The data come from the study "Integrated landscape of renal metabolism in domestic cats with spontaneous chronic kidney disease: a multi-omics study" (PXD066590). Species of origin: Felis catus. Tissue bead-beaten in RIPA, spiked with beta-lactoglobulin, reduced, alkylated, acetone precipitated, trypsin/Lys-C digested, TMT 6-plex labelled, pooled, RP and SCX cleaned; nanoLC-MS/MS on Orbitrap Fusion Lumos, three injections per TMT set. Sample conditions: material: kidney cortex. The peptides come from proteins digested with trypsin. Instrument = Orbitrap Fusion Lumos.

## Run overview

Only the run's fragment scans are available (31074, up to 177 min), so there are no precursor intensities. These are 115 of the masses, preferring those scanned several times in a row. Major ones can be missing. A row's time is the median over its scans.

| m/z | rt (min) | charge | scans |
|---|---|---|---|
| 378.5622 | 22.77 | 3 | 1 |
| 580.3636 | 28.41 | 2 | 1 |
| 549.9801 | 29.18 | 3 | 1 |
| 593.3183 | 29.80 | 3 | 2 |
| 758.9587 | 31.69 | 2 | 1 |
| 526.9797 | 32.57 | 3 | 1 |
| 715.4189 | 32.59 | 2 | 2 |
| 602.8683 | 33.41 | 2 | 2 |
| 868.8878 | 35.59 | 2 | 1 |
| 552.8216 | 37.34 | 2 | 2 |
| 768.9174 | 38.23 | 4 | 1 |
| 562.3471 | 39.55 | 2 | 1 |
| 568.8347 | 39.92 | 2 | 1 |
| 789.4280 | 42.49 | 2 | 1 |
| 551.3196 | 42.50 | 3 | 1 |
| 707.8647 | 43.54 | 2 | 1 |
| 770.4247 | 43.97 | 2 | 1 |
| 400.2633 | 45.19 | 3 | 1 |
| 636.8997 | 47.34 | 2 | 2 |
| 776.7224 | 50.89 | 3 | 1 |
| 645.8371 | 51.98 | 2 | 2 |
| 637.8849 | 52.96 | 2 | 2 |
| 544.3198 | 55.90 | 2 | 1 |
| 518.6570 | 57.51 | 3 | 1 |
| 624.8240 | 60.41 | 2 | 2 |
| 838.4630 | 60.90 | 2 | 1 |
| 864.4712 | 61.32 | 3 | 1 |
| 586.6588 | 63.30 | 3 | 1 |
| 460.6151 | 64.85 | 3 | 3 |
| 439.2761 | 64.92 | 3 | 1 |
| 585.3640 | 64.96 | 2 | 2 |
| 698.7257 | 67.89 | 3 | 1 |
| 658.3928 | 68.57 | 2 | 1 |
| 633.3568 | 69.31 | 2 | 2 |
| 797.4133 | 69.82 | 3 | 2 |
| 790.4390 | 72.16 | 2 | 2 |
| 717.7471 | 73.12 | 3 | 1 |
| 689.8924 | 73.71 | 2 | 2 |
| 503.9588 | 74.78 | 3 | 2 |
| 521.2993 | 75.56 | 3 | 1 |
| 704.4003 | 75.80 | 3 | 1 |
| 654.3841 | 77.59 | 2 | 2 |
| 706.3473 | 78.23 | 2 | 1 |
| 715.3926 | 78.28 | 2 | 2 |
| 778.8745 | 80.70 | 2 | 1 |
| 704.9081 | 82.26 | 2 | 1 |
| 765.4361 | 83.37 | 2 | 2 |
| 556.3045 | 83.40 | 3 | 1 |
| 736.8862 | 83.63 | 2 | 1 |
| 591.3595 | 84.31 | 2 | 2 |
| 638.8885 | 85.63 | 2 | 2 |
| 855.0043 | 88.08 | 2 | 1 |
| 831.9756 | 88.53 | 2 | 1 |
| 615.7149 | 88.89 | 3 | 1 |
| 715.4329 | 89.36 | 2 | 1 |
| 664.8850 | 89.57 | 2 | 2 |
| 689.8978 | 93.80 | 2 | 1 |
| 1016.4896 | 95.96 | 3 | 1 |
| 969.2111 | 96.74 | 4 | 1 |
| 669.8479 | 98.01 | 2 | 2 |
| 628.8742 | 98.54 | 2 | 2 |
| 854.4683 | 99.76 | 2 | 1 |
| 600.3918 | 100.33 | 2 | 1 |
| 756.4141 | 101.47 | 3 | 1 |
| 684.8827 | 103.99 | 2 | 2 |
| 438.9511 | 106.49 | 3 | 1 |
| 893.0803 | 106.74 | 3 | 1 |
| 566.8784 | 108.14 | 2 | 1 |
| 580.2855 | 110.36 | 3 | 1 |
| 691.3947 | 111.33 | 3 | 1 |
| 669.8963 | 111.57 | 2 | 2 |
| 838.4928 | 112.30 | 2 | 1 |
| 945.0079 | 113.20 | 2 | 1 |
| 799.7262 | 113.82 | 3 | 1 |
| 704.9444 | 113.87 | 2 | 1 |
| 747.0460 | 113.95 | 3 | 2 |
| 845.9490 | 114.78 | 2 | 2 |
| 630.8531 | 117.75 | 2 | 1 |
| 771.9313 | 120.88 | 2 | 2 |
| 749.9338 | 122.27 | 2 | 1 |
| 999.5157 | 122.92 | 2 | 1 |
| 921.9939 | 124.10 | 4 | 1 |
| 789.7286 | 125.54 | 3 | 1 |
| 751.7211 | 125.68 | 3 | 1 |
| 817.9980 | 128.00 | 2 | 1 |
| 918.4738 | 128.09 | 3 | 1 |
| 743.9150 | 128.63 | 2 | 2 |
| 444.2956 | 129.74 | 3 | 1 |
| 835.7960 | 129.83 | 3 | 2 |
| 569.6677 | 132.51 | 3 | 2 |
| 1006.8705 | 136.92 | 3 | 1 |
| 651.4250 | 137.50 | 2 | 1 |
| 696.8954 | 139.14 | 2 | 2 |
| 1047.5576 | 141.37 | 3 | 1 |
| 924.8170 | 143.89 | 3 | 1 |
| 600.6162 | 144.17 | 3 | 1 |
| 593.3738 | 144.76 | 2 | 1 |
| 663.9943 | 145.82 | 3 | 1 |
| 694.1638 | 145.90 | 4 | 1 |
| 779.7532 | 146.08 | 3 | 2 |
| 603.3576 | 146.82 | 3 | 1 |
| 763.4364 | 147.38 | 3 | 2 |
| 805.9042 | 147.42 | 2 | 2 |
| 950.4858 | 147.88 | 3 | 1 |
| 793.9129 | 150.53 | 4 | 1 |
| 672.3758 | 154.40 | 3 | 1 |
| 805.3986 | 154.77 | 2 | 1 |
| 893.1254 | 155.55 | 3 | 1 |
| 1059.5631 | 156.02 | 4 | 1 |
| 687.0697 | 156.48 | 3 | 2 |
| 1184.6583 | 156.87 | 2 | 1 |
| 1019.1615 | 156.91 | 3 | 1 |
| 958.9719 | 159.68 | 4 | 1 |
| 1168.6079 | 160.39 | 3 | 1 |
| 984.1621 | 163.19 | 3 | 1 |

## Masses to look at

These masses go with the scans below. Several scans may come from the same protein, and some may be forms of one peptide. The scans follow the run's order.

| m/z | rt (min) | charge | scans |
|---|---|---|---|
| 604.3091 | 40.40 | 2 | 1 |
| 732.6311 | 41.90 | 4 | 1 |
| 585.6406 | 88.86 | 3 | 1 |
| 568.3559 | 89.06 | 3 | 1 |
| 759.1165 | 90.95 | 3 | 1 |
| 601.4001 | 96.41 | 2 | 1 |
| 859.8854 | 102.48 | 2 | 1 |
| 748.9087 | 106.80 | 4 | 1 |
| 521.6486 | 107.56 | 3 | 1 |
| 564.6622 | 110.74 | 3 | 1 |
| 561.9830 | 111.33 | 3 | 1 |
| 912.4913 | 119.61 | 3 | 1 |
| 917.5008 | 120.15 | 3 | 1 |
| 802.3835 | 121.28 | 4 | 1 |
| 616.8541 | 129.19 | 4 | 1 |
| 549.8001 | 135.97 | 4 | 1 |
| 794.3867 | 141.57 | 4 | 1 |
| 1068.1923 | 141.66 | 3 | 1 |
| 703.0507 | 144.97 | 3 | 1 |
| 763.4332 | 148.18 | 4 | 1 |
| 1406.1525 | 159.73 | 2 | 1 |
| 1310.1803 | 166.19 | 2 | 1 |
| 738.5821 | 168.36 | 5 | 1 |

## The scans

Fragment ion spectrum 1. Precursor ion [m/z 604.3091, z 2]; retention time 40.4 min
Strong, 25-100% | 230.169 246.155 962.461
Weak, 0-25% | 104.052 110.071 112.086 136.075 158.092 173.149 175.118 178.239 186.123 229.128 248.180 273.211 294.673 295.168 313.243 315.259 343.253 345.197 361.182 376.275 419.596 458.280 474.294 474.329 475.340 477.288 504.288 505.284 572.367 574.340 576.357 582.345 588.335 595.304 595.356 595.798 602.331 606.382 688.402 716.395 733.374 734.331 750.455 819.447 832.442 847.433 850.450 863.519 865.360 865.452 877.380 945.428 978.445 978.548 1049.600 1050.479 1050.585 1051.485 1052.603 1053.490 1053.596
Assignment: [+229.1629]-LMNQMN[+0.9840]AR
Certainty: firm, 99%
Lower-ranked matches: none found
Source protein: Hydroxysteroid dehydrogenase-like protein 2 (HSDL2, A0ABI7WY11)
Marked peaks: immonium M (104.052) | immonium R-NH3 (112.086) | y1-NH3 (158.092) | y1 (175.118) | y2-NH3 (229.128) | cleaved tag (230.169) | y2 (246.155) | a1 (315.259) | b1 (343.253) | y3 (361.182) | b2 (474.294) | b3 (588.335) | precursor-H2O++ (595.304) | precursor-NH3++ (595.798) | a4 (688.402) | b4 (716.395) | y6 (734.331) | b5 (847.433) | y7 (865.360) | b6-NH3 (945.428) | b6 (962.461)

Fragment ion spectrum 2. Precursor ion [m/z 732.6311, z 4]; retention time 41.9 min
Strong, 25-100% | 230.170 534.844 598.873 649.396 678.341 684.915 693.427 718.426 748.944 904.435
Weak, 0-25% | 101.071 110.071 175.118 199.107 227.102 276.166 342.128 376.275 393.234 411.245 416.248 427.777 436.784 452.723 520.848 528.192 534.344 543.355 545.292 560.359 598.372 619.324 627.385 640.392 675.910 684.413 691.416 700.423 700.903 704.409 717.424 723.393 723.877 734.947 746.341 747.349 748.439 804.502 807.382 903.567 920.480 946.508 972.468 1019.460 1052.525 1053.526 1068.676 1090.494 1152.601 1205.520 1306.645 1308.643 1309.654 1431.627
Assignment: [+229.1629]-K[+229.1629]TPSPVQTAQPEDADPESSVETR
Certainty: firm, 99%
Lower-ranked matches: none found
Source protein: Glycophorin-A (GYPA, A0ABI7VSI0)
Marked peaks: immonium Q (101.071) | y1 (175.118) | internal TP (199.107) | internal PE (227.102) | cleaved tag (230.170) | y2 (276.166) | internal PED (342.128) | b4-H2O++ (427.777) | b4++ (436.784) | y8++ (452.723) | internal PEDAD (528.192) | b6++ (534.844) | b7++ (598.873) | b8-H2O++ (640.392) | b8++ (649.396) | b9-H2O++ (675.910) | y6 (678.341) | b9++ (684.915) | b10++ (748.944) | y7 (807.382) | y8 (904.435) | b14-NH3++ (946.508) | y9 (1019.460) | b6 (1068.676) | y10 (1090.494) | y11 (1205.520) | y13 (1431.627)

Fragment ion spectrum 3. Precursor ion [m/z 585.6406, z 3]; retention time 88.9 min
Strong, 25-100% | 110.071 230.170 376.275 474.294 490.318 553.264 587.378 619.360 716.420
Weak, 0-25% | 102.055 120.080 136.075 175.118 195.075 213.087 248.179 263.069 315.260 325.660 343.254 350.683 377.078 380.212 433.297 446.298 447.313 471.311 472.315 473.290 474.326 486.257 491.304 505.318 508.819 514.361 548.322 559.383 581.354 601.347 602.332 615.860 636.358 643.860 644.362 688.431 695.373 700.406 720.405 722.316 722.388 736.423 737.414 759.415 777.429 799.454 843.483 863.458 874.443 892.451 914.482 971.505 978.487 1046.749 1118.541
Assignment: [+229.1629]-LMIEM[+15.9949]DGTENK[+229.1629]
Certainty: firm, 99%
Lower-ranked matches: none found
Source protein: phosphopyruvate hydratase (ENO1, A0ABI8AHC4)
Marked peaks: immonium E (102.055) | cleaved tag (230.170) | internal M[+15.9949]D (263.069) | a1 (315.260) | b1 (343.254) | y1 (376.275) | y5-H2O++ (380.212) | a2 (446.298) | y2-NH3 (473.290) | b2 (474.294) | y2 (490.318) | a3 (559.383) | b3 (587.378) | y3-H2O (601.347) | y3-NH3 (602.332) | y3 (619.360) | b4 (716.420) | y4 (720.405) | y5-H2O (759.415) | y5 (777.429) | b5-CH4SO (799.454) | b5 (863.458) | y6-H2O (874.443) | y6 (892.451) | b6-CH4SO (914.482) | b7-CH4SO (971.505) | b6 (978.487) | b8-H2O (1118.541)

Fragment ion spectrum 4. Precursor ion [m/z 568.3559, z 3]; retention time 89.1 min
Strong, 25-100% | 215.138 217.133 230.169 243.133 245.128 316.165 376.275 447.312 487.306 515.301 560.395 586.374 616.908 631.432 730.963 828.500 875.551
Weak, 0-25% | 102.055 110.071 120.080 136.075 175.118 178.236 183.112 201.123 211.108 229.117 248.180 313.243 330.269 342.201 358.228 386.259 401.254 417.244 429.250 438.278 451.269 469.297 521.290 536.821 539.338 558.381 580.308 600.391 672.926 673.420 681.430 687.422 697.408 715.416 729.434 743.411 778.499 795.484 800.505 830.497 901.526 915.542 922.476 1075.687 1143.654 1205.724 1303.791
Assignment: no peptide assigned

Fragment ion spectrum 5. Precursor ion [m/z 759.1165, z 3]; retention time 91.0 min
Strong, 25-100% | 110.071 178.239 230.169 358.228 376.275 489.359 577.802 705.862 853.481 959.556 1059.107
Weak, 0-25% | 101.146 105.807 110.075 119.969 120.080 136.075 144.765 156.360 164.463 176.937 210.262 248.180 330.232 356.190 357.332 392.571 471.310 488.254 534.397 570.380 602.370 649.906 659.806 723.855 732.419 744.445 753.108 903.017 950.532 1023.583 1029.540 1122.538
Assignment: [+229.1629]-QIVLEK[+229.1629]EETEELK[+229.1629]
Certainty: firm, 99%
Lower-ranked matches: none found
Source protein: Ku domain-containing protein (XRCC6, A0ABI7ZAQ7)
Marked peaks: cleaved tag (230.169) | a1 (330.232) | b1 (358.228) | y1 (376.275) | b2 (471.310) | y2 (489.359) | b3 (570.380) | b7++ (649.906) | y8++ (732.419) | precursor-H2O+++ (753.108) | y10++ (853.481) | y11++ (903.017) | b12++ (950.532) | y12++ (959.556)

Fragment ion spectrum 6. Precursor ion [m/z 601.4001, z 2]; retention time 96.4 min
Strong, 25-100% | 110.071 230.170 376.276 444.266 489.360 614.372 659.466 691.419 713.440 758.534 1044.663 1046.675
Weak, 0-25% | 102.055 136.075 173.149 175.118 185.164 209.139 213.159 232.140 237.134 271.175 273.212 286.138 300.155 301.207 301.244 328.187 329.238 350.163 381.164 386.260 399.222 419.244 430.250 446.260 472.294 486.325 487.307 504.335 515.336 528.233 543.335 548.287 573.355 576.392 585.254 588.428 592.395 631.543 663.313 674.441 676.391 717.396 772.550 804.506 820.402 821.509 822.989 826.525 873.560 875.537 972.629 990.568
Assignment: [+229.1629]-VDVAVLK[+229.1629]
Certainty: firm, 99%
Lower-ranked matches: none found
Source protein: Eukaryotic translation initiation factor 4 gamma 1 (EIF4G1, A0ABI7YJP0)
Marked peaks: cleaved tag (230.170) | internal DVA (286.138) | a1 (301.244) | b1 (329.238) | y1 (376.276) | b2 (444.266) | y2 (489.360) | a3 (515.336) | b3 (543.335) | y3 (588.428) | precursor-H2O++ (592.395) | b4 (614.372) | y4 (659.466) | b5 (713.440) | y5 (758.534) | b6 (826.525) | y6 (873.560)

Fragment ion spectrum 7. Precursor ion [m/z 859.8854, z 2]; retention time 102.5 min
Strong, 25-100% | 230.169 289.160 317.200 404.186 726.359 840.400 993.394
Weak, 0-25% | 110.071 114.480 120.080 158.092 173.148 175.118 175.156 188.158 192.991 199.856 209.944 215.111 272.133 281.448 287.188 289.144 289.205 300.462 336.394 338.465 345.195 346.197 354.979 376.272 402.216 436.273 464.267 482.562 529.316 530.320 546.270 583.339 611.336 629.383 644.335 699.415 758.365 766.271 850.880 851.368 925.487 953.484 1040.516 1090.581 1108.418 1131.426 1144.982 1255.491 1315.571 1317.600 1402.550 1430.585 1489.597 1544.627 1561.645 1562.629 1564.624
Assignment: [+229.1629]-SFFDNISC[+57.0215]DDNR
Certainty: firm, 99%
Lower-ranked matches: none found
Source protein: LSM14A mRNA processing body assembly factor (LSM14A, A0ABI7XPL8)
Marked peaks: immonium F (120.080) | y1-NH3 (158.092) | y1 (175.118) | cleaved tag (230.169) | y2-NH3 (272.133) | y2 (289.160) | a1 (289.205) | b1 (317.200) | y3 (404.186) | a2 (436.273) | b2 (464.267) | a3 (583.339) | b3 (611.336) | b4 (726.359) | y6 (766.271) | b5 (840.400) | precursor-H2O++ (850.880) | precursor-NH3++ (851.368) | a6 (925.487) | b6 (953.484) | y8 (993.394) | b7 (1040.516) | y9 (1108.418) | y10 (1255.491) | b9 (1315.571) | y11 (1402.550) | b10 (1430.585) | b11 (1544.627)

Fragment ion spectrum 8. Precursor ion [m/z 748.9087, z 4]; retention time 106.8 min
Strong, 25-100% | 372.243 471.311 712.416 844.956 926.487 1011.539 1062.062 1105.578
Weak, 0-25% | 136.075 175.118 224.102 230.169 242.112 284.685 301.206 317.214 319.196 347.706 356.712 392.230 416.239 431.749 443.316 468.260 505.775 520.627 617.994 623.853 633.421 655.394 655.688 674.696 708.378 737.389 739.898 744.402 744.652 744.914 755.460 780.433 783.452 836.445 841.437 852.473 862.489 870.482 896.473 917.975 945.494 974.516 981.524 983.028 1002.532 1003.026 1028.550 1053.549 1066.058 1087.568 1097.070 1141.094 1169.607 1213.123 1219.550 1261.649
Assignment: [+229.1629]-AAVPSGASTGIYEALELRDNDK[+229.1629]TR
Certainty: firm, 99%
Lower-ranked matches: none found
Source protein: phosphopyruvate hydratase (ENO1, A0ABI8AHC4)
Marked peaks: immonium Y (136.075) | y1 (175.118) | internal PSG-H2O (224.102) | cleaved tag (230.169) | internal PSG (242.112) | b1 (301.206) | y3++ (317.214) | b2 (372.243) | y8+++ (416.239) | y5++ (431.749) | a3 (443.316) | b3 (471.311) | y11+++ (520.627) | y13+++ (617.994) | y8++ (623.853) | y3 (633.421) | b5 (655.394) | y14+++ (655.688) | y15+++ (674.696) | y16+++ (708.378) | b6 (712.416) | y17+++ (737.389) | precursor-H2O++++ (744.402) | precursor-NH3++++ (744.652) | y10++ (744.914) | a7 (755.460) | y11++ (780.433) | b7 (783.452) | y12-NH3++ (836.445) | y21+++ (841.437) | y12++ (844.956) | b8-H2O (852.473) | y5 (862.489) | b8 (870.482) | y13-NH3++ (917.975) | y13++ (926.487) | y14-NH3++ (974.516) | y14++ (983.028) | y15-H2O++ (1002.532) | y15-NH3++ (1003.026) | y15++ (1011.539) | b10 (1028.550) | y16-NH3++ (1053.549) | y16++ (1062.062) | b19++ (1066.058) | y17-NH3++ (1097.070) | y17++ (1105.578) | y18++ (1141.094) | y19++ (1169.607) | y20++ (1213.123) | y21++ (1261.649)

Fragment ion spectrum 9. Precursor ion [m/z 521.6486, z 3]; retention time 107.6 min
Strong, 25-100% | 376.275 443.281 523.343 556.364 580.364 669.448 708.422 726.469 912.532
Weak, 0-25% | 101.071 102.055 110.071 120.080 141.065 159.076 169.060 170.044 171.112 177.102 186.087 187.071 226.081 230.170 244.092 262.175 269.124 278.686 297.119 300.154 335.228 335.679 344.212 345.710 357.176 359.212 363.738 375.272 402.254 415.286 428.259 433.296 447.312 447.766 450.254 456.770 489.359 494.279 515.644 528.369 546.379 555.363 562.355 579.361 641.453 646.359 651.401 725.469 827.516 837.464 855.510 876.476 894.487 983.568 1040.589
Assignment: [+229.1629]-NVLIGEGAGFK[+229.1629]
Certainty: firm, 99%
Lower-ranked matches: none found
Source protein: Medium-chain specific acyl-CoA dehydrogenase, mitochondrial (ALDH1A3, A0ABI7Y1A1)
Marked peaks: immonium E (102.055) | immonium F (120.080) | internal GE-CO (159.076) | internal GE-H2O (169.060) | internal IG (171.112) | internal GAG (186.087) | internal GE (187.071) | internal GEG-H2O (226.081) | cleaved tag (230.170) | internal GEG (244.092) | y2++ (262.175) | internal IGE (300.154) | b1 (344.212) | internal IGEG (357.176) | y1 (376.275) | a2 (415.286) | b2 (443.281) | precursor-H2O+++ (515.644) | y2 (523.343) | a3 (528.369) | b3 (556.364) | y3-H2O (562.355) | y3 (580.364) | a4 (641.453) | y4 (651.401) | b4 (669.448) | y5 (708.422) | b5 (726.469) | a6 (827.516) | y6 (837.464) | b6 (855.510) | y7-H2O (876.476) | y7 (894.487) | b7 (912.532) | b8 (983.568) | b9 (1040.589)

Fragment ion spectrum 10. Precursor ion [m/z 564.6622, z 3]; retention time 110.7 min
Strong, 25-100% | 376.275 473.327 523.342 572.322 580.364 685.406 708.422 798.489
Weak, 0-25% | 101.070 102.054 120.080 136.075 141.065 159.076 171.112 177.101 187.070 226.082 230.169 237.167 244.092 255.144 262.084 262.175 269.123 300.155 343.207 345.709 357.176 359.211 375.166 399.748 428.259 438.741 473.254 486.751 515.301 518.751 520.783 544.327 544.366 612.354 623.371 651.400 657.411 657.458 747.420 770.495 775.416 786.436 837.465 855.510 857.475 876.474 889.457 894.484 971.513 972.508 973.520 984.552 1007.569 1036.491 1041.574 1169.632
Compared with scan 9, the neutral mass is about 129.04 Da heavier. Recurring here: scan 9's y1, y2, y2++, y3, y4, y5, y6 and y7. Shifted by that mass: that scan's b1 to 473.254 (b2 here), b2 to 572.322 (b3 here), b3 to 685.406 (b4 here), b4 to 798.489 (b5 here), b5 to 855.510 (b6 here).
Assignment: [+229.1629]-ENVLIGEGAGFK[+229.1629]
Certainty: firm, 99%
Lower-ranked matches: none found
Source protein: Medium-chain specific acyl-CoA dehydrogenase, mitochondrial (ALDH1A3, A0ABI7Y1A1)
Marked peaks: immonium E (102.054) | immonium F (120.080) | internal GE-CO (159.076) | internal IG (171.112) | internal GE (187.070) | internal GEG-H2O (226.082) | cleaved tag (230.169) | internal GEG (244.092) | y2++ (262.175) | internal IGE (300.155) | internal IGEG (357.176) | b1 (359.211) | y1 (376.275) | y7-H2O++ (438.741) | b2 (473.254) | y2 (523.342) | a3 (544.327) | b3 (572.322) | y3 (580.364) | y4 (651.400) | a4 (657.411) | b4 (685.406) | y5 (708.422) | a5 (770.495) | b5 (798.489) | y6 (837.465) | b6 (855.510) | y7-H2O (876.474) | y7 (894.484) | b7 (984.552) | y8 (1007.569) | b8 (1041.574) | b10 (1169.632)

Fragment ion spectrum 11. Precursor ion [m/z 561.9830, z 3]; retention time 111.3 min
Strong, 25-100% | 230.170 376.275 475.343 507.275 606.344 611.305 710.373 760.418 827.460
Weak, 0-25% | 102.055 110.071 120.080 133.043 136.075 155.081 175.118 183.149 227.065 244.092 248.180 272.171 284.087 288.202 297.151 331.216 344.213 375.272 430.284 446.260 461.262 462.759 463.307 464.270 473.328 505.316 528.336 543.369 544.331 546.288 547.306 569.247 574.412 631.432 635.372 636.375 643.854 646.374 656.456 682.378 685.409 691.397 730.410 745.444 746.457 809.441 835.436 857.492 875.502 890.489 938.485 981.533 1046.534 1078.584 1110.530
Assignment: [+229.1629]-FSM[+15.9949]VVEDGVVK[+229.1629]
Certainty: firm, 99%
Lower-ranked matches: none found
Source protein: Peroxiredoxin-5 (A0ABI7YRC6)
Marked peaks: immonium E (102.055) | immonium F (120.080) | cleaved tag (230.170) | y1 (376.275) | b2-H2O (446.260) | b2 (464.270) | y2 (475.343) | b3-CH4SO (547.306) | y3 (574.412) | b3 (611.305) | y4 (631.432) | b4-CH4SO (646.374) | a4 (682.378) | b4 (710.373) | b5-CH4SO (745.444) | y5 (746.457) | b5 (809.441) | y6-H2O (857.492) | y6 (875.502) | b6 (938.485) | b8-CH4SO (1046.534) | b8 (1110.530)

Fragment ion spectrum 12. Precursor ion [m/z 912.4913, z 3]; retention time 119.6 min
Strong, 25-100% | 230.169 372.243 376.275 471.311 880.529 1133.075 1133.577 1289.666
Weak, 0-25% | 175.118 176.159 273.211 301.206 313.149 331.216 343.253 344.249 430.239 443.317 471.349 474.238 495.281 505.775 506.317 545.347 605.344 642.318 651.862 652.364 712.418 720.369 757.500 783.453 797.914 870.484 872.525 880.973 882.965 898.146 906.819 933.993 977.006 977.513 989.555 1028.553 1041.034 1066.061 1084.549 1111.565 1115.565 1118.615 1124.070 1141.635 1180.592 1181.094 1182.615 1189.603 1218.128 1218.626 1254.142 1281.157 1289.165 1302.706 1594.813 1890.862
Relative to scan 8, the neutral mass is about 257.15 Da lighter. Shared peaks include that scan's b1, b2, b3, b6, b7, b8, b10 and b19++. Shifted by that mass, divided by the ion's charge: that scan's y3 to 376.275 (y1 here), y5 to 605.344 (y3 here), y8++ to 495.281 (y6++ here), y11++ to 651.862 (y9++ here), y13++ to 797.914 (y11++ here).
Assignment: [+229.1629]-AAVPSGASTGIYEALELRDNDK[+229.1629]
Certainty: firm, 99%
Lower-ranked matches: none found
Source protein: phosphopyruvate hydratase (ENO1, A0ABI8AHC4)
Marked peaks: cleaved tag (230.169) | a1 (273.211) | b1 (301.206) | internal PSGA (313.149) | a2 (344.249) | b2 (372.243) | y1 (376.275) | a3 (443.317) | b3 (471.311) | y6++ (495.281) | y3 (605.344) | y9++ (651.862) | y9++ M+1 (652.364) | b6 (712.418) | y4 (720.369) | b7 (783.453) | y11++ (797.914) | b8 (870.484) | y13++ (882.965) | precursor-NH3+++ (906.819) | y15++ (977.006) | y15++ M+1 (977.513) | y6 (989.555) | b10 (1028.553) | y17++ (1041.034) | b19++ (1066.061) | y18++ (1084.549) | y19-H2O++ (1124.070) | y19++ (1133.075) | y19++ M+1 (1133.577) | b11 (1141.635) | b21++ (1180.592) | b21++ M+1 (1181.094) | y20++ (1182.615) | y21++ (1218.128) | y21++ M+1 (1218.626) | y9 (1302.706) | y11 (1594.813)

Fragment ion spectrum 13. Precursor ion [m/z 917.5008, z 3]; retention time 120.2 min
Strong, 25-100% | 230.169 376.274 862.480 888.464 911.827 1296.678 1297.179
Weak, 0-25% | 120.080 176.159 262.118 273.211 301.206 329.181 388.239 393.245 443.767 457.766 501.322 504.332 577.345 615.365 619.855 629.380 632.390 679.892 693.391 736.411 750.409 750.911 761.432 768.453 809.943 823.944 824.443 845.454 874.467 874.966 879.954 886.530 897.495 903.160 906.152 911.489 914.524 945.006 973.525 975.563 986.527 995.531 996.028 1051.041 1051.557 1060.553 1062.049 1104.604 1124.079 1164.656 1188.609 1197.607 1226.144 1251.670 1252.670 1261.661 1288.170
Assignment: [+229.1629]-ASLQREPGLGFNFELTEQQK[+229.1629]
Certainty: firm, 99%
Lower-ranked matches: none found
Source protein: Medium-chain specific acyl-CoA dehydrogenase, mitochondrial (ALDH1A3, A0ABI7Y1A1)
Marked peaks: immonium F (120.080) | cleaved tag (230.169) | internal FN (262.118) | a1 (273.211) | b1 (301.206) | internal SLQ (329.181) | y1 (376.274) | b2 (388.239) | b5++ (393.245) | b6++ (457.766) | b3 (501.322) | y2 (504.332) | y3-NH3 (615.365) | b10++ (619.855) | b4 (629.380) | y3 (632.390) | b11++ (693.391) | b12++ (750.409) | b12++ M+1 (750.911) | y4 (761.432) | b5-NH3 (768.453) | b13++ (823.944) | b13++ M+1 (824.443) | y5-NH3 (845.454) | y5 (862.480) | b14-NH3++ (879.954) | a6 (886.530) | b14++ (888.464) | b6-NH3 (897.495) | precursor-H2O+++ (911.489) | precursor-NH3+++ (911.827) | b6 (914.524) | b15++ (945.006) | y6 (975.563) | b16-H2O++ (986.527) | b16++ (995.531) | b16++ M+1 (996.028) | b17-H2O++ (1051.041) | y7 (1104.604) | b18++ (1124.079) | b9-NH3 (1164.656) | y8 (1251.670) | y8 M+1 (1252.670)

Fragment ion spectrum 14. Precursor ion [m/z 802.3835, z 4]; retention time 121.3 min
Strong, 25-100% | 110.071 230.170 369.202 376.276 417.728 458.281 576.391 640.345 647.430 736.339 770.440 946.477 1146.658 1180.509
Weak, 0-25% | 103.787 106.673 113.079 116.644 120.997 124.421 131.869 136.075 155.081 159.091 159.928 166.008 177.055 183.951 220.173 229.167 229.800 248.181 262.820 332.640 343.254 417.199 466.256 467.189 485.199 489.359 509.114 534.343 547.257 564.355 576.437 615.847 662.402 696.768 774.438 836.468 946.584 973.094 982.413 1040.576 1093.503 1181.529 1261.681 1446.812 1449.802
Assignment: [+229.1629]-M[+15.9949]TEEPLM[+15.9949]C[+57.0215]AYC[+57.0215]VTEPGAGSDVASIK[+229.1629]
Certainty: good, 90%
Lower-ranked matches: none found
Source protein: Medium-chain specific acyl-CoA dehydrogenase, mitochondrial (ALDH1A3, A0ABI7Y1A1)
Marked peaks: immonium Y (136.075) | cleaved tag (230.170) | y1 (376.276) | internal PGAGSD (485.199) | y2 (489.359) | y3 (576.391) | y11++ (615.847) | y4 (647.430) | b4 (736.339) | b6 (946.477) | b7 (1093.503)

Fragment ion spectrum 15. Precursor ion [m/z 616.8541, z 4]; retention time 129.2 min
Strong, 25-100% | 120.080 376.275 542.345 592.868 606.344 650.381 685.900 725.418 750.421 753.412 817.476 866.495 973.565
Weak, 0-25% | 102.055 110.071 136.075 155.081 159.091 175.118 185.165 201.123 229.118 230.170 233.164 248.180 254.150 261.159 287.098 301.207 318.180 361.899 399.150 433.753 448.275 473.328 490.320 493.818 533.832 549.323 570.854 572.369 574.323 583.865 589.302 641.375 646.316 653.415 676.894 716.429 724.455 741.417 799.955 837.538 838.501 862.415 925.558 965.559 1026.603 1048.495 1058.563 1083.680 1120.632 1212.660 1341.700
Assignment: [+229.1629]-AFTGFIVEADTPGVQIGRK[+229.1629]
Certainty: firm, 99%
Lower-ranked matches: none found
Source protein: Medium-chain specific acyl-CoA dehydrogenase, mitochondrial (ALDH1A3, A0ABI7Y1A1)
Marked peaks: immonium E (102.055) | immonium F (120.080) | internal PG (155.081) | internal VE-CO (201.123) | internal VE (229.118) | cleaved tag (230.170) | internal FI-CO (233.164) | internal PGV (254.150) | internal FI (261.159) | b1 (301.207) | internal GFI (318.180) | y8+++ (361.899) | y1 (376.275) | b2 (448.275) | y7++ (493.818) | y8-NH3++ (533.832) | y8++ (542.345) | b3 (549.323) | y3-NH3 (572.369) | y9-H2O++ (583.865) | y9++ (592.868) | b4 (606.344) | y10-H2O++ (641.375) | y10++ (650.381) | y11-H2O++ (676.894) | y11++ (685.900) | a5 (725.418) | y12-H2O++ (741.417) | y12++ (750.421) | b5 (753.412) | y13++ (799.955) | a6 (838.501) | b6 (866.495) | b7 (965.559) | y8 (1083.680)

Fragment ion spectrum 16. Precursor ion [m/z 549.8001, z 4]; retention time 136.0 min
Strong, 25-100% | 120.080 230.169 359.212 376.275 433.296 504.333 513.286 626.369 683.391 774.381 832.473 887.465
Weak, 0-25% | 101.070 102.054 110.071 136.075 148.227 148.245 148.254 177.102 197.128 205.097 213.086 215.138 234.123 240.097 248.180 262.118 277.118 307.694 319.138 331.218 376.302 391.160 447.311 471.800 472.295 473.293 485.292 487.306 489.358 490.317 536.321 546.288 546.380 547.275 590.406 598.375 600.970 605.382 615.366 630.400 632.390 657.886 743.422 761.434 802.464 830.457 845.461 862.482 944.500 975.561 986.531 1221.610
Assignment: [+229.1629]-EPGLGFNFELTEQQK[+229.1629] at M+1
Certainty: firm, 99%
Lower-ranked matches: none found
Source protein: Medium-chain specific acyl-CoA dehydrogenase, mitochondrial (ALDH1A3, A0ABI7Y1A1)
Marked peaks: immonium Q (101.070) | immonium E (102.054) | immonium F (120.080) | internal GF-CO (177.102) | internal LT-H2O (197.128) | internal GF (205.097) | internal LT (215.138) | cleaved tag (230.169) | internal FN-CO (234.123) | internal FN (262.118) | internal FE (277.118) | internal GFN (319.138) | a1 (331.218) | b1 (359.212) | y1 (376.275) | internal NFE (391.160) | a3 (485.292) | y2-NH3 (487.306) | y2 (504.333) | b3 (513.286) | a4 (598.375) | y3-NH3 (615.366) | b4 (626.369) | y3 (632.390) | b5 (683.391) | y4-H2O (743.422) | y4 (761.434) | a6 (802.464) | b6 (830.457) | y5-NH3 (845.461) | y5 (862.482) | b7 (944.500) | y6 (975.561)

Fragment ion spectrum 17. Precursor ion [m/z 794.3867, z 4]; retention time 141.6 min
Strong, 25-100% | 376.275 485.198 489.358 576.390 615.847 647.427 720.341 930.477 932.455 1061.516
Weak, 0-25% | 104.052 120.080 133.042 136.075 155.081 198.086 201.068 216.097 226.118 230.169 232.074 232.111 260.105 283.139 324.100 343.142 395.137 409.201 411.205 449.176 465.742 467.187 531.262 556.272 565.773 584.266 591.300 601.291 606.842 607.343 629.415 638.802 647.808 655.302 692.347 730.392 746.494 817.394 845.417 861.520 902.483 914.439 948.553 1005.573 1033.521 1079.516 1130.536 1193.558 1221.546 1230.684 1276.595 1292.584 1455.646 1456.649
Against scan 14, the neutral mass is about 31.99 Da lighter. Shared peaks include that scan's y1, y2, y3, y4 and y11++. Shifted by that mass: that scan's b7 to 1061.516.
Assignment: [+229.1629]-MTEEPLMC[+57.0215]AYC[+57.0215]VTEPGAGSDVASIK[+229.1629]
Certainty: firm, 99%
Lower-ranked matches: none found
Source protein: Medium-chain specific acyl-CoA dehydrogenase, mitochondrial (ALDH1A3, A0ABI7Y1A1)
Marked peaks: immonium M (104.052) | immonium C(cam) (133.042) | immonium Y (136.075) | internal PG (155.081) | internal AGS-H2O (198.086) | internal AGS (216.097) | internal PGA (226.118) | cleaved tag (230.169) | internal C[+57.0215]A (232.074) | internal C[+57.0215]V-CO (232.111) | internal C[+57.0215]V (260.105) | internal PGAG (283.139) | internal YC[+57.0215] (324.100) | y1 (376.275) | internal C[+57.0215]AY (395.137) | internal PGAGSD (485.198) | y2 (489.358) | y3 (576.390) | b3 (591.300) | y11-H2O++ (606.842) | y11-H2O++ M+1 (607.343) | y11++ (615.847) | y4-H2O (629.415) | y4 (647.427) | a4 (692.347) | b4 (720.341) | y5 (746.494) | b5 (817.394) | y6 (861.520) | a6 (902.483) | b6 (930.477) | y7 (948.553) | y8 (1005.573) | a7 (1033.521) | b7 (1061.516) | a8 (1193.558) | b8 (1221.546) | y11 (1230.684) | b9 (1292.584) | b10 (1455.646) | b10 M+1 (1456.649)

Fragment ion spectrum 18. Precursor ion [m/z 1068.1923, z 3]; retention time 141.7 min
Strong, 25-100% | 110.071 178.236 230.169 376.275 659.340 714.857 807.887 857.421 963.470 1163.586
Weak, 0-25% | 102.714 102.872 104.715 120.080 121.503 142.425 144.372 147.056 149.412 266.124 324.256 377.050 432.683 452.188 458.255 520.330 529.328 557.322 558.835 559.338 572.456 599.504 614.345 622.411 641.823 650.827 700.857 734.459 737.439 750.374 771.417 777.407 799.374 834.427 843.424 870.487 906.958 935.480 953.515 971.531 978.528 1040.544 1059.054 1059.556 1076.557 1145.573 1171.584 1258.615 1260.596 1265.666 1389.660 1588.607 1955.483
Assignment: [+229.1629]-GGNVGYGEPSHQADVVM[+15.9949]SMSTDDFVK[+229.1629] at M+1
Certainty: tentative, 45%
Lower-ranked matches: [+229.1629]-GGNVGYGEP[+15.9949]SHQADVVMSMSTDDFVK[+229.1629] at M+1 [tentative, 40%]; none of these [speculative, 15%]
Localization is not certain.
Source protein: Hydroxysteroid dehydrogenase-like protein 2 (HSDL2, A0ABI7WY11)
Marked peaks (top candidate): immonium H (110.071) | immonium F (120.080) | cleaved tag (230.169) | y1 (376.275) | internal HQAD (452.188) | b3 (458.255) | a4 (529.328) | b4 (557.322) | b5 (614.345) | y3 (622.411) | y4 (737.439) | b6 (777.407) | b7 (834.427) | a8 (935.480) | y6 (953.515) | b8 (963.470) | y7 (1040.544) | y8 (1171.584) | y9 (1258.615)

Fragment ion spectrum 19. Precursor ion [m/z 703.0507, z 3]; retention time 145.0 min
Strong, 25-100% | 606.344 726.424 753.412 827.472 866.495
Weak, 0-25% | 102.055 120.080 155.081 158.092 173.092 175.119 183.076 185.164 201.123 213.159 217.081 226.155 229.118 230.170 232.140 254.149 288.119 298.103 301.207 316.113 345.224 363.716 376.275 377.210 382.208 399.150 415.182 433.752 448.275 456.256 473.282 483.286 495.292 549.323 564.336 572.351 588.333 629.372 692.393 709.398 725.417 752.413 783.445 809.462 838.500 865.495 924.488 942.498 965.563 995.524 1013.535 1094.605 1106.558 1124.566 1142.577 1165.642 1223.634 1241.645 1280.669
Compared with scan 15, this peptide measures about 357.26 Da lighter. Shared peaks include scan 15's b1, b2, b3, b4, b5, b6 and b7. Shifted by that mass, divided by the ion's charge: scan 15's y8 to 726.424 (y7 here), y8++ to 363.716 (y7++ here).
Assignment: [+229.1629]-AFTGFIVEADTPGVQIGR
Certainty: firm, 99%
Lower-ranked matches: none found
Source protein: Medium-chain specific acyl-CoA dehydrogenase, mitochondrial (ALDH1A3, A0ABI7Y1A1)
Marked peaks: immonium E (102.055) | immonium F (120.080) | internal PG (155.081) | y1-NH3 (158.092) | y1 (175.119) | internal IV-CO (185.164) | internal VE-CO (201.123) | internal IV (213.159) | internal DT (217.081) | internal VE (229.118) | cleaved tag (230.170) | y2 (232.140) | internal PGV (254.149) | internal ADT (288.119) | internal EAD-H2O (298.103) | b1 (301.207) | internal EAD (316.113) | y3 (345.224) | y7++ (363.716) | internal PGVQ (382.208) | internal VEAD (415.182) | b2 (448.275) | y4-NH3 (456.256) | y4 (473.282) | internal PGVQI (495.292) | b3 (549.323) | y5 (572.351) | b4-H2O (588.333) | b4 (606.344) | y6 (629.372) | y7-NH3 (709.398) | a5 (725.417) | y7 (726.424) | b5 (753.412) | y8-H2O (809.462) | y8 (827.472) | a6 (838.500) | b6 (866.495) | y9-H2O (924.488) | y9 (942.498) | b7 (965.563) | y10-H2O (995.524) | y10 (1013.535) | b8 (1094.605) | y11-H2O (1124.566) | y11 (1142.577) | b9 (1165.642) | y12-H2O (1223.634) | y12 (1241.645) | b10 (1280.669)

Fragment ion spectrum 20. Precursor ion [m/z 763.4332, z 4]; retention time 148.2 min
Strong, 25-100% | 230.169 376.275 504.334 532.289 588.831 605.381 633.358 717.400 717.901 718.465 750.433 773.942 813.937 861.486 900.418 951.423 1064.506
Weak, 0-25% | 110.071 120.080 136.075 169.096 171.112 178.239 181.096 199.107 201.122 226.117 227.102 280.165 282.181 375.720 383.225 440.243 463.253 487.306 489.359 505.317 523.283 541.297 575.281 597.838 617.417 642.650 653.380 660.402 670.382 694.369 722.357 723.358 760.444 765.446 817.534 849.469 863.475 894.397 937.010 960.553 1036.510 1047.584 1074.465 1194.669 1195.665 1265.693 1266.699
Assignment: [+229.1629]-AVDHINTTIAPALISSGLSVVEQEK[+229.1629]
Certainty: firm, 99%
Lower-ranked matches: none found
Source protein: a variant or close relative of phosphopyruvate hydratase (ENO1, A0ABI8AHC4)
Marked peaks: immonium H (110.071) | cleaved tag (230.169) | internal IAP (282.181) | y1 (376.275) | b5++ (383.225) | b6++ (440.243) | a3 (487.306) | y2 (505.317) | b8-H2O++ (532.289) | b8++ (541.297) | b9-H2O++ (588.831) | b9++ (597.838) | b10++ (633.358) | b12++ (717.400) | b12++ M+1 (717.901) | b5 (765.446) | b13++ (773.942) | y5 (861.486) | b17-H2O++ (937.010) | y6 (960.553) | y7 (1047.584) | b9 (1194.669) | b9 M+1 (1195.665) | b10 (1265.693) | b10 M+1 (1266.699)

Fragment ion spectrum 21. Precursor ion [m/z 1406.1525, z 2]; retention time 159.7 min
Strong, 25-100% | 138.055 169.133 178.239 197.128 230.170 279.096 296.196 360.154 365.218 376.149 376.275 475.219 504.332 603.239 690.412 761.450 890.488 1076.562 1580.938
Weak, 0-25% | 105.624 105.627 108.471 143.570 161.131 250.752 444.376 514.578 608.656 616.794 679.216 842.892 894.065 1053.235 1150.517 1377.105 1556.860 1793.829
Assignment: DYPVVSIEDPFDQDDWEAWQK[+229.1629]
Certainty: firm, 99%
Lower-ranked matches: none found
Source protein: phosphopyruvate hydratase (ENO1, A0ABI8AHC4)
Marked peaks: cleaved tag (230.170) | b2 (279.096) | internal PVV (296.196) | internal DPF (360.154) | b3 (376.149) | y1 (376.275) | b4 (475.219) | y2 (504.332) | internal PFDQD (603.239) | y3 (690.412) | y4 (761.450) | y5 (890.488) | y6 (1076.562) | y12 (1793.829)

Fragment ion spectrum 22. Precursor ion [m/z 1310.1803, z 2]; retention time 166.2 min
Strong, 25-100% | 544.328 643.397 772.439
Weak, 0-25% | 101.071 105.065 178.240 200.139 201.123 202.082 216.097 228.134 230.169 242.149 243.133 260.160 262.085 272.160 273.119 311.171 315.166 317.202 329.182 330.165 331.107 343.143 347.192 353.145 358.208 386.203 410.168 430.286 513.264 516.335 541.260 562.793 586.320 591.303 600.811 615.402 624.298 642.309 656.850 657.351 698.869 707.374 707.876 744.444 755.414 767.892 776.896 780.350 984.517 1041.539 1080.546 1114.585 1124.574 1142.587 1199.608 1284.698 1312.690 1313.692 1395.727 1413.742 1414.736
Assignment: [+229.1629]-SLNVEPDGTGLTC[+57.0215]SLASNIISQL at M+1
Certainty: good, 95%
Lower-ranked matches: none found
Source protein: Peroxiredoxin-5 (A0ABI7YRC6)
Marked peaks: immonium Q (101.071) | internal LN-CO (200.139) | internal SL (201.123) | internal SN (202.082) | internal SQ (216.097) | internal LN (228.134) | cleaved tag (230.169) | y2-H2O (242.149) | y2-NH3 (243.133) | y2 (260.160) | internal TC[+57.0215] (262.085) | internal TGL (272.160) | internal ASN (273.119) | internal SNI (315.166) | b1 (317.202) | y3-H2O (329.182) | y3-NH3 (330.165) | y3 (347.192) | internal LASN (386.203) | b2 (430.286) | a3 (516.335) | internal PDGTGL (541.260) | b3 (544.328) | a4 (615.402) | b4 (643.397) | a5 (744.444) | b5-NH3 (755.414) | b5 (772.439) | b7 (984.517) | b8 (1041.539) | a9 (1114.585) | b9-H2O (1124.574) | b9 (1142.587) | b10 (1199.608) | a11 (1284.698) | b11 (1312.690) | b11 M+1 (1313.692) | b12-H2O (1395.727) | b12 (1413.742) | b12 M+1 (1414.736)

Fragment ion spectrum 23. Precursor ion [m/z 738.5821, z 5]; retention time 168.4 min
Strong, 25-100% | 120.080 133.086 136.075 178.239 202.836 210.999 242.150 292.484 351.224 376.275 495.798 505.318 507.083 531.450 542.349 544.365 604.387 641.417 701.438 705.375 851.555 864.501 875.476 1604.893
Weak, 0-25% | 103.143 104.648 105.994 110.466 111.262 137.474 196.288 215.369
Assignment: [+229.1629]-AFAADVANQLATDAVQIFGGSGFNTEYPVEK[+229.1629]
Certainty: tentative, 60%
Lower-ranked matches: none of these [tentative, 40%]
Source protein: Medium-chain specific acyl-CoA dehydrogenase, mitochondrial (ALDH1A3, A0ABI7Y1A1), if the peptide is right
Marked peaks: immonium F (120.080) | immonium Y (136.075) | internal QL (242.150) | y4++ (351.224) | y1 (376.275) | y2 (505.318) | y3 (604.387) | y4 (701.438) | b5 (705.375) | y5 (864.501) | b7 (875.476)

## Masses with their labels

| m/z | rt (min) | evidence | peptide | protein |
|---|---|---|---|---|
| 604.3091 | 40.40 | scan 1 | [+229.1629]-LMNQMN[+0.9840]AR | HSDL2 |
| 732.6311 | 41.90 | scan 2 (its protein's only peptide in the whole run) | [+229.1629]-K[+229.1629]TPSPVQTAQPEDADPESSVETR | GYPA (rests on one peptide) |
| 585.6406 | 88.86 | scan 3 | [+229.1629]-LMIEM[+15.9949]DGTENK[+229.1629] | ENO1 |
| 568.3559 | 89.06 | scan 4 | unlabelled | - |
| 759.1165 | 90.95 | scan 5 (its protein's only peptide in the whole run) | [+229.1629]-QIVLEK[+229.1629]EETEELK[+229.1629] | XRCC6 (rests on one peptide) |
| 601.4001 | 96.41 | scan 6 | [+229.1629]-VDVAVLK[+229.1629] | EIF4G1 |
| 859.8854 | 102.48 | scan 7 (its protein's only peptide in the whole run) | [+229.1629]-SFFDNISC[+57.0215]DDNR | LSM14A (rests on one peptide) |
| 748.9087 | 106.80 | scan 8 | [+229.1629]-AAVPSGASTGIYEALELRDNDK[+229.1629]TR | ENO1 |
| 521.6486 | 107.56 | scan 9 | [+229.1629]-NVLIGEGAGFK[+229.1629] | ALDH1A3 |
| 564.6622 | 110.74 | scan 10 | [+229.1629]-ENVLIGEGAGFK[+229.1629] | ALDH1A3 |
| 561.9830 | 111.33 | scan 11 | [+229.1629]-FSM[+15.9949]VVEDGVVK[+229.1629] | Peroxiredoxin-5 (A0ABI7YRC6) |
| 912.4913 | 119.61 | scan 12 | [+229.1629]-AAVPSGASTGIYEALELRDNDK[+229.1629] | ENO1 |
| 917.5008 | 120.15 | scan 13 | [+229.1629]-ASLQREPGLGFNFELTEQQK[+229.1629] | ALDH1A3 |
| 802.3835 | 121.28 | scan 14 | [+229.1629]-M[+15.9949]TEEPLM[+15.9949]C[+57.0215]AYC[+57.0215]VTEPGAGSDVASIK[+229.1629] | ALDH1A3 |
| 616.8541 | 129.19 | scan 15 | [+229.1629]-AFTGFIVEADTPGVQIGRK[+229.1629] | ALDH1A3 |
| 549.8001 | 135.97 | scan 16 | [+229.1629]-EPGLGFNFELTEQQK[+229.1629] at M+1 | ALDH1A3 |
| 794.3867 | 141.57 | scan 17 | [+229.1629]-MTEEPLMC[+57.0215]AYC[+57.0215]VTEPGAGSDVASIK[+229.1629] | ALDH1A3 |
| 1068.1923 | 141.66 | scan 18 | [+229.1629]-GGNVGYGEPSHQADVVM[+15.9949]SMSTDDFVK[+229.1629] at M+1 (site uncertain) | HSDL2 |
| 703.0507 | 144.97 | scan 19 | [+229.1629]-AFTGFIVEADTPGVQIGR | ALDH1A3 |
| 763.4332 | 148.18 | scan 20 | [+229.1629]-AVDHINTTIAPALISSGLSVVEQEK[+229.1629] | a variant or close relative of ENO1 |
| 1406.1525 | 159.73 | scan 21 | DYPVVSIEDPFDQDDWEAWQK[+229.1629] | ENO1 |
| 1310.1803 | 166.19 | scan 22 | [+229.1629]-SLNVEPDGTGLTC[+57.0215]SLASNIISQL at M+1 | Peroxiredoxin-5 (A0ABI7YRC6) |
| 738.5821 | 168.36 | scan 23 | [+229.1629]-AFAADVANQLATDAVQIFGGSGFNTEYPVEK[+229.1629] (uncertain) | ALDH1A3, if the peptide is right |

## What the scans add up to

- Scans 1 and 18: 2 peptides of Hydroxysteroid dehydrogenase-like protein 2 (HSDL2, A0ABI7WY11). These scans cover residues 353-378 and 410-417 of its 418 residues.
- Scans 3, 8, 12, 20 and 21: 5 peptides of phosphopyruvate hydratase (ENO1, A0ABI8AHC4) or of its close relatives.
- Scans 9, 10, 13, 14, 15, 16, 17 and 19: 7 peptides of Medium-chain specific acyl-CoA dehydrogenase, mitochondrial (ALDH1A3, A0ABI7Y1A1). These scans cover residues 87-106, 209-233, 278-296 and 320-331 of its 481 residues. Scan 23 may belong here too.
- Scans 11 and 22: 2 peptides of Peroxiredoxin-5 (A0ABI7YRC6). These scans cover residues 127-160 of its 160 residues.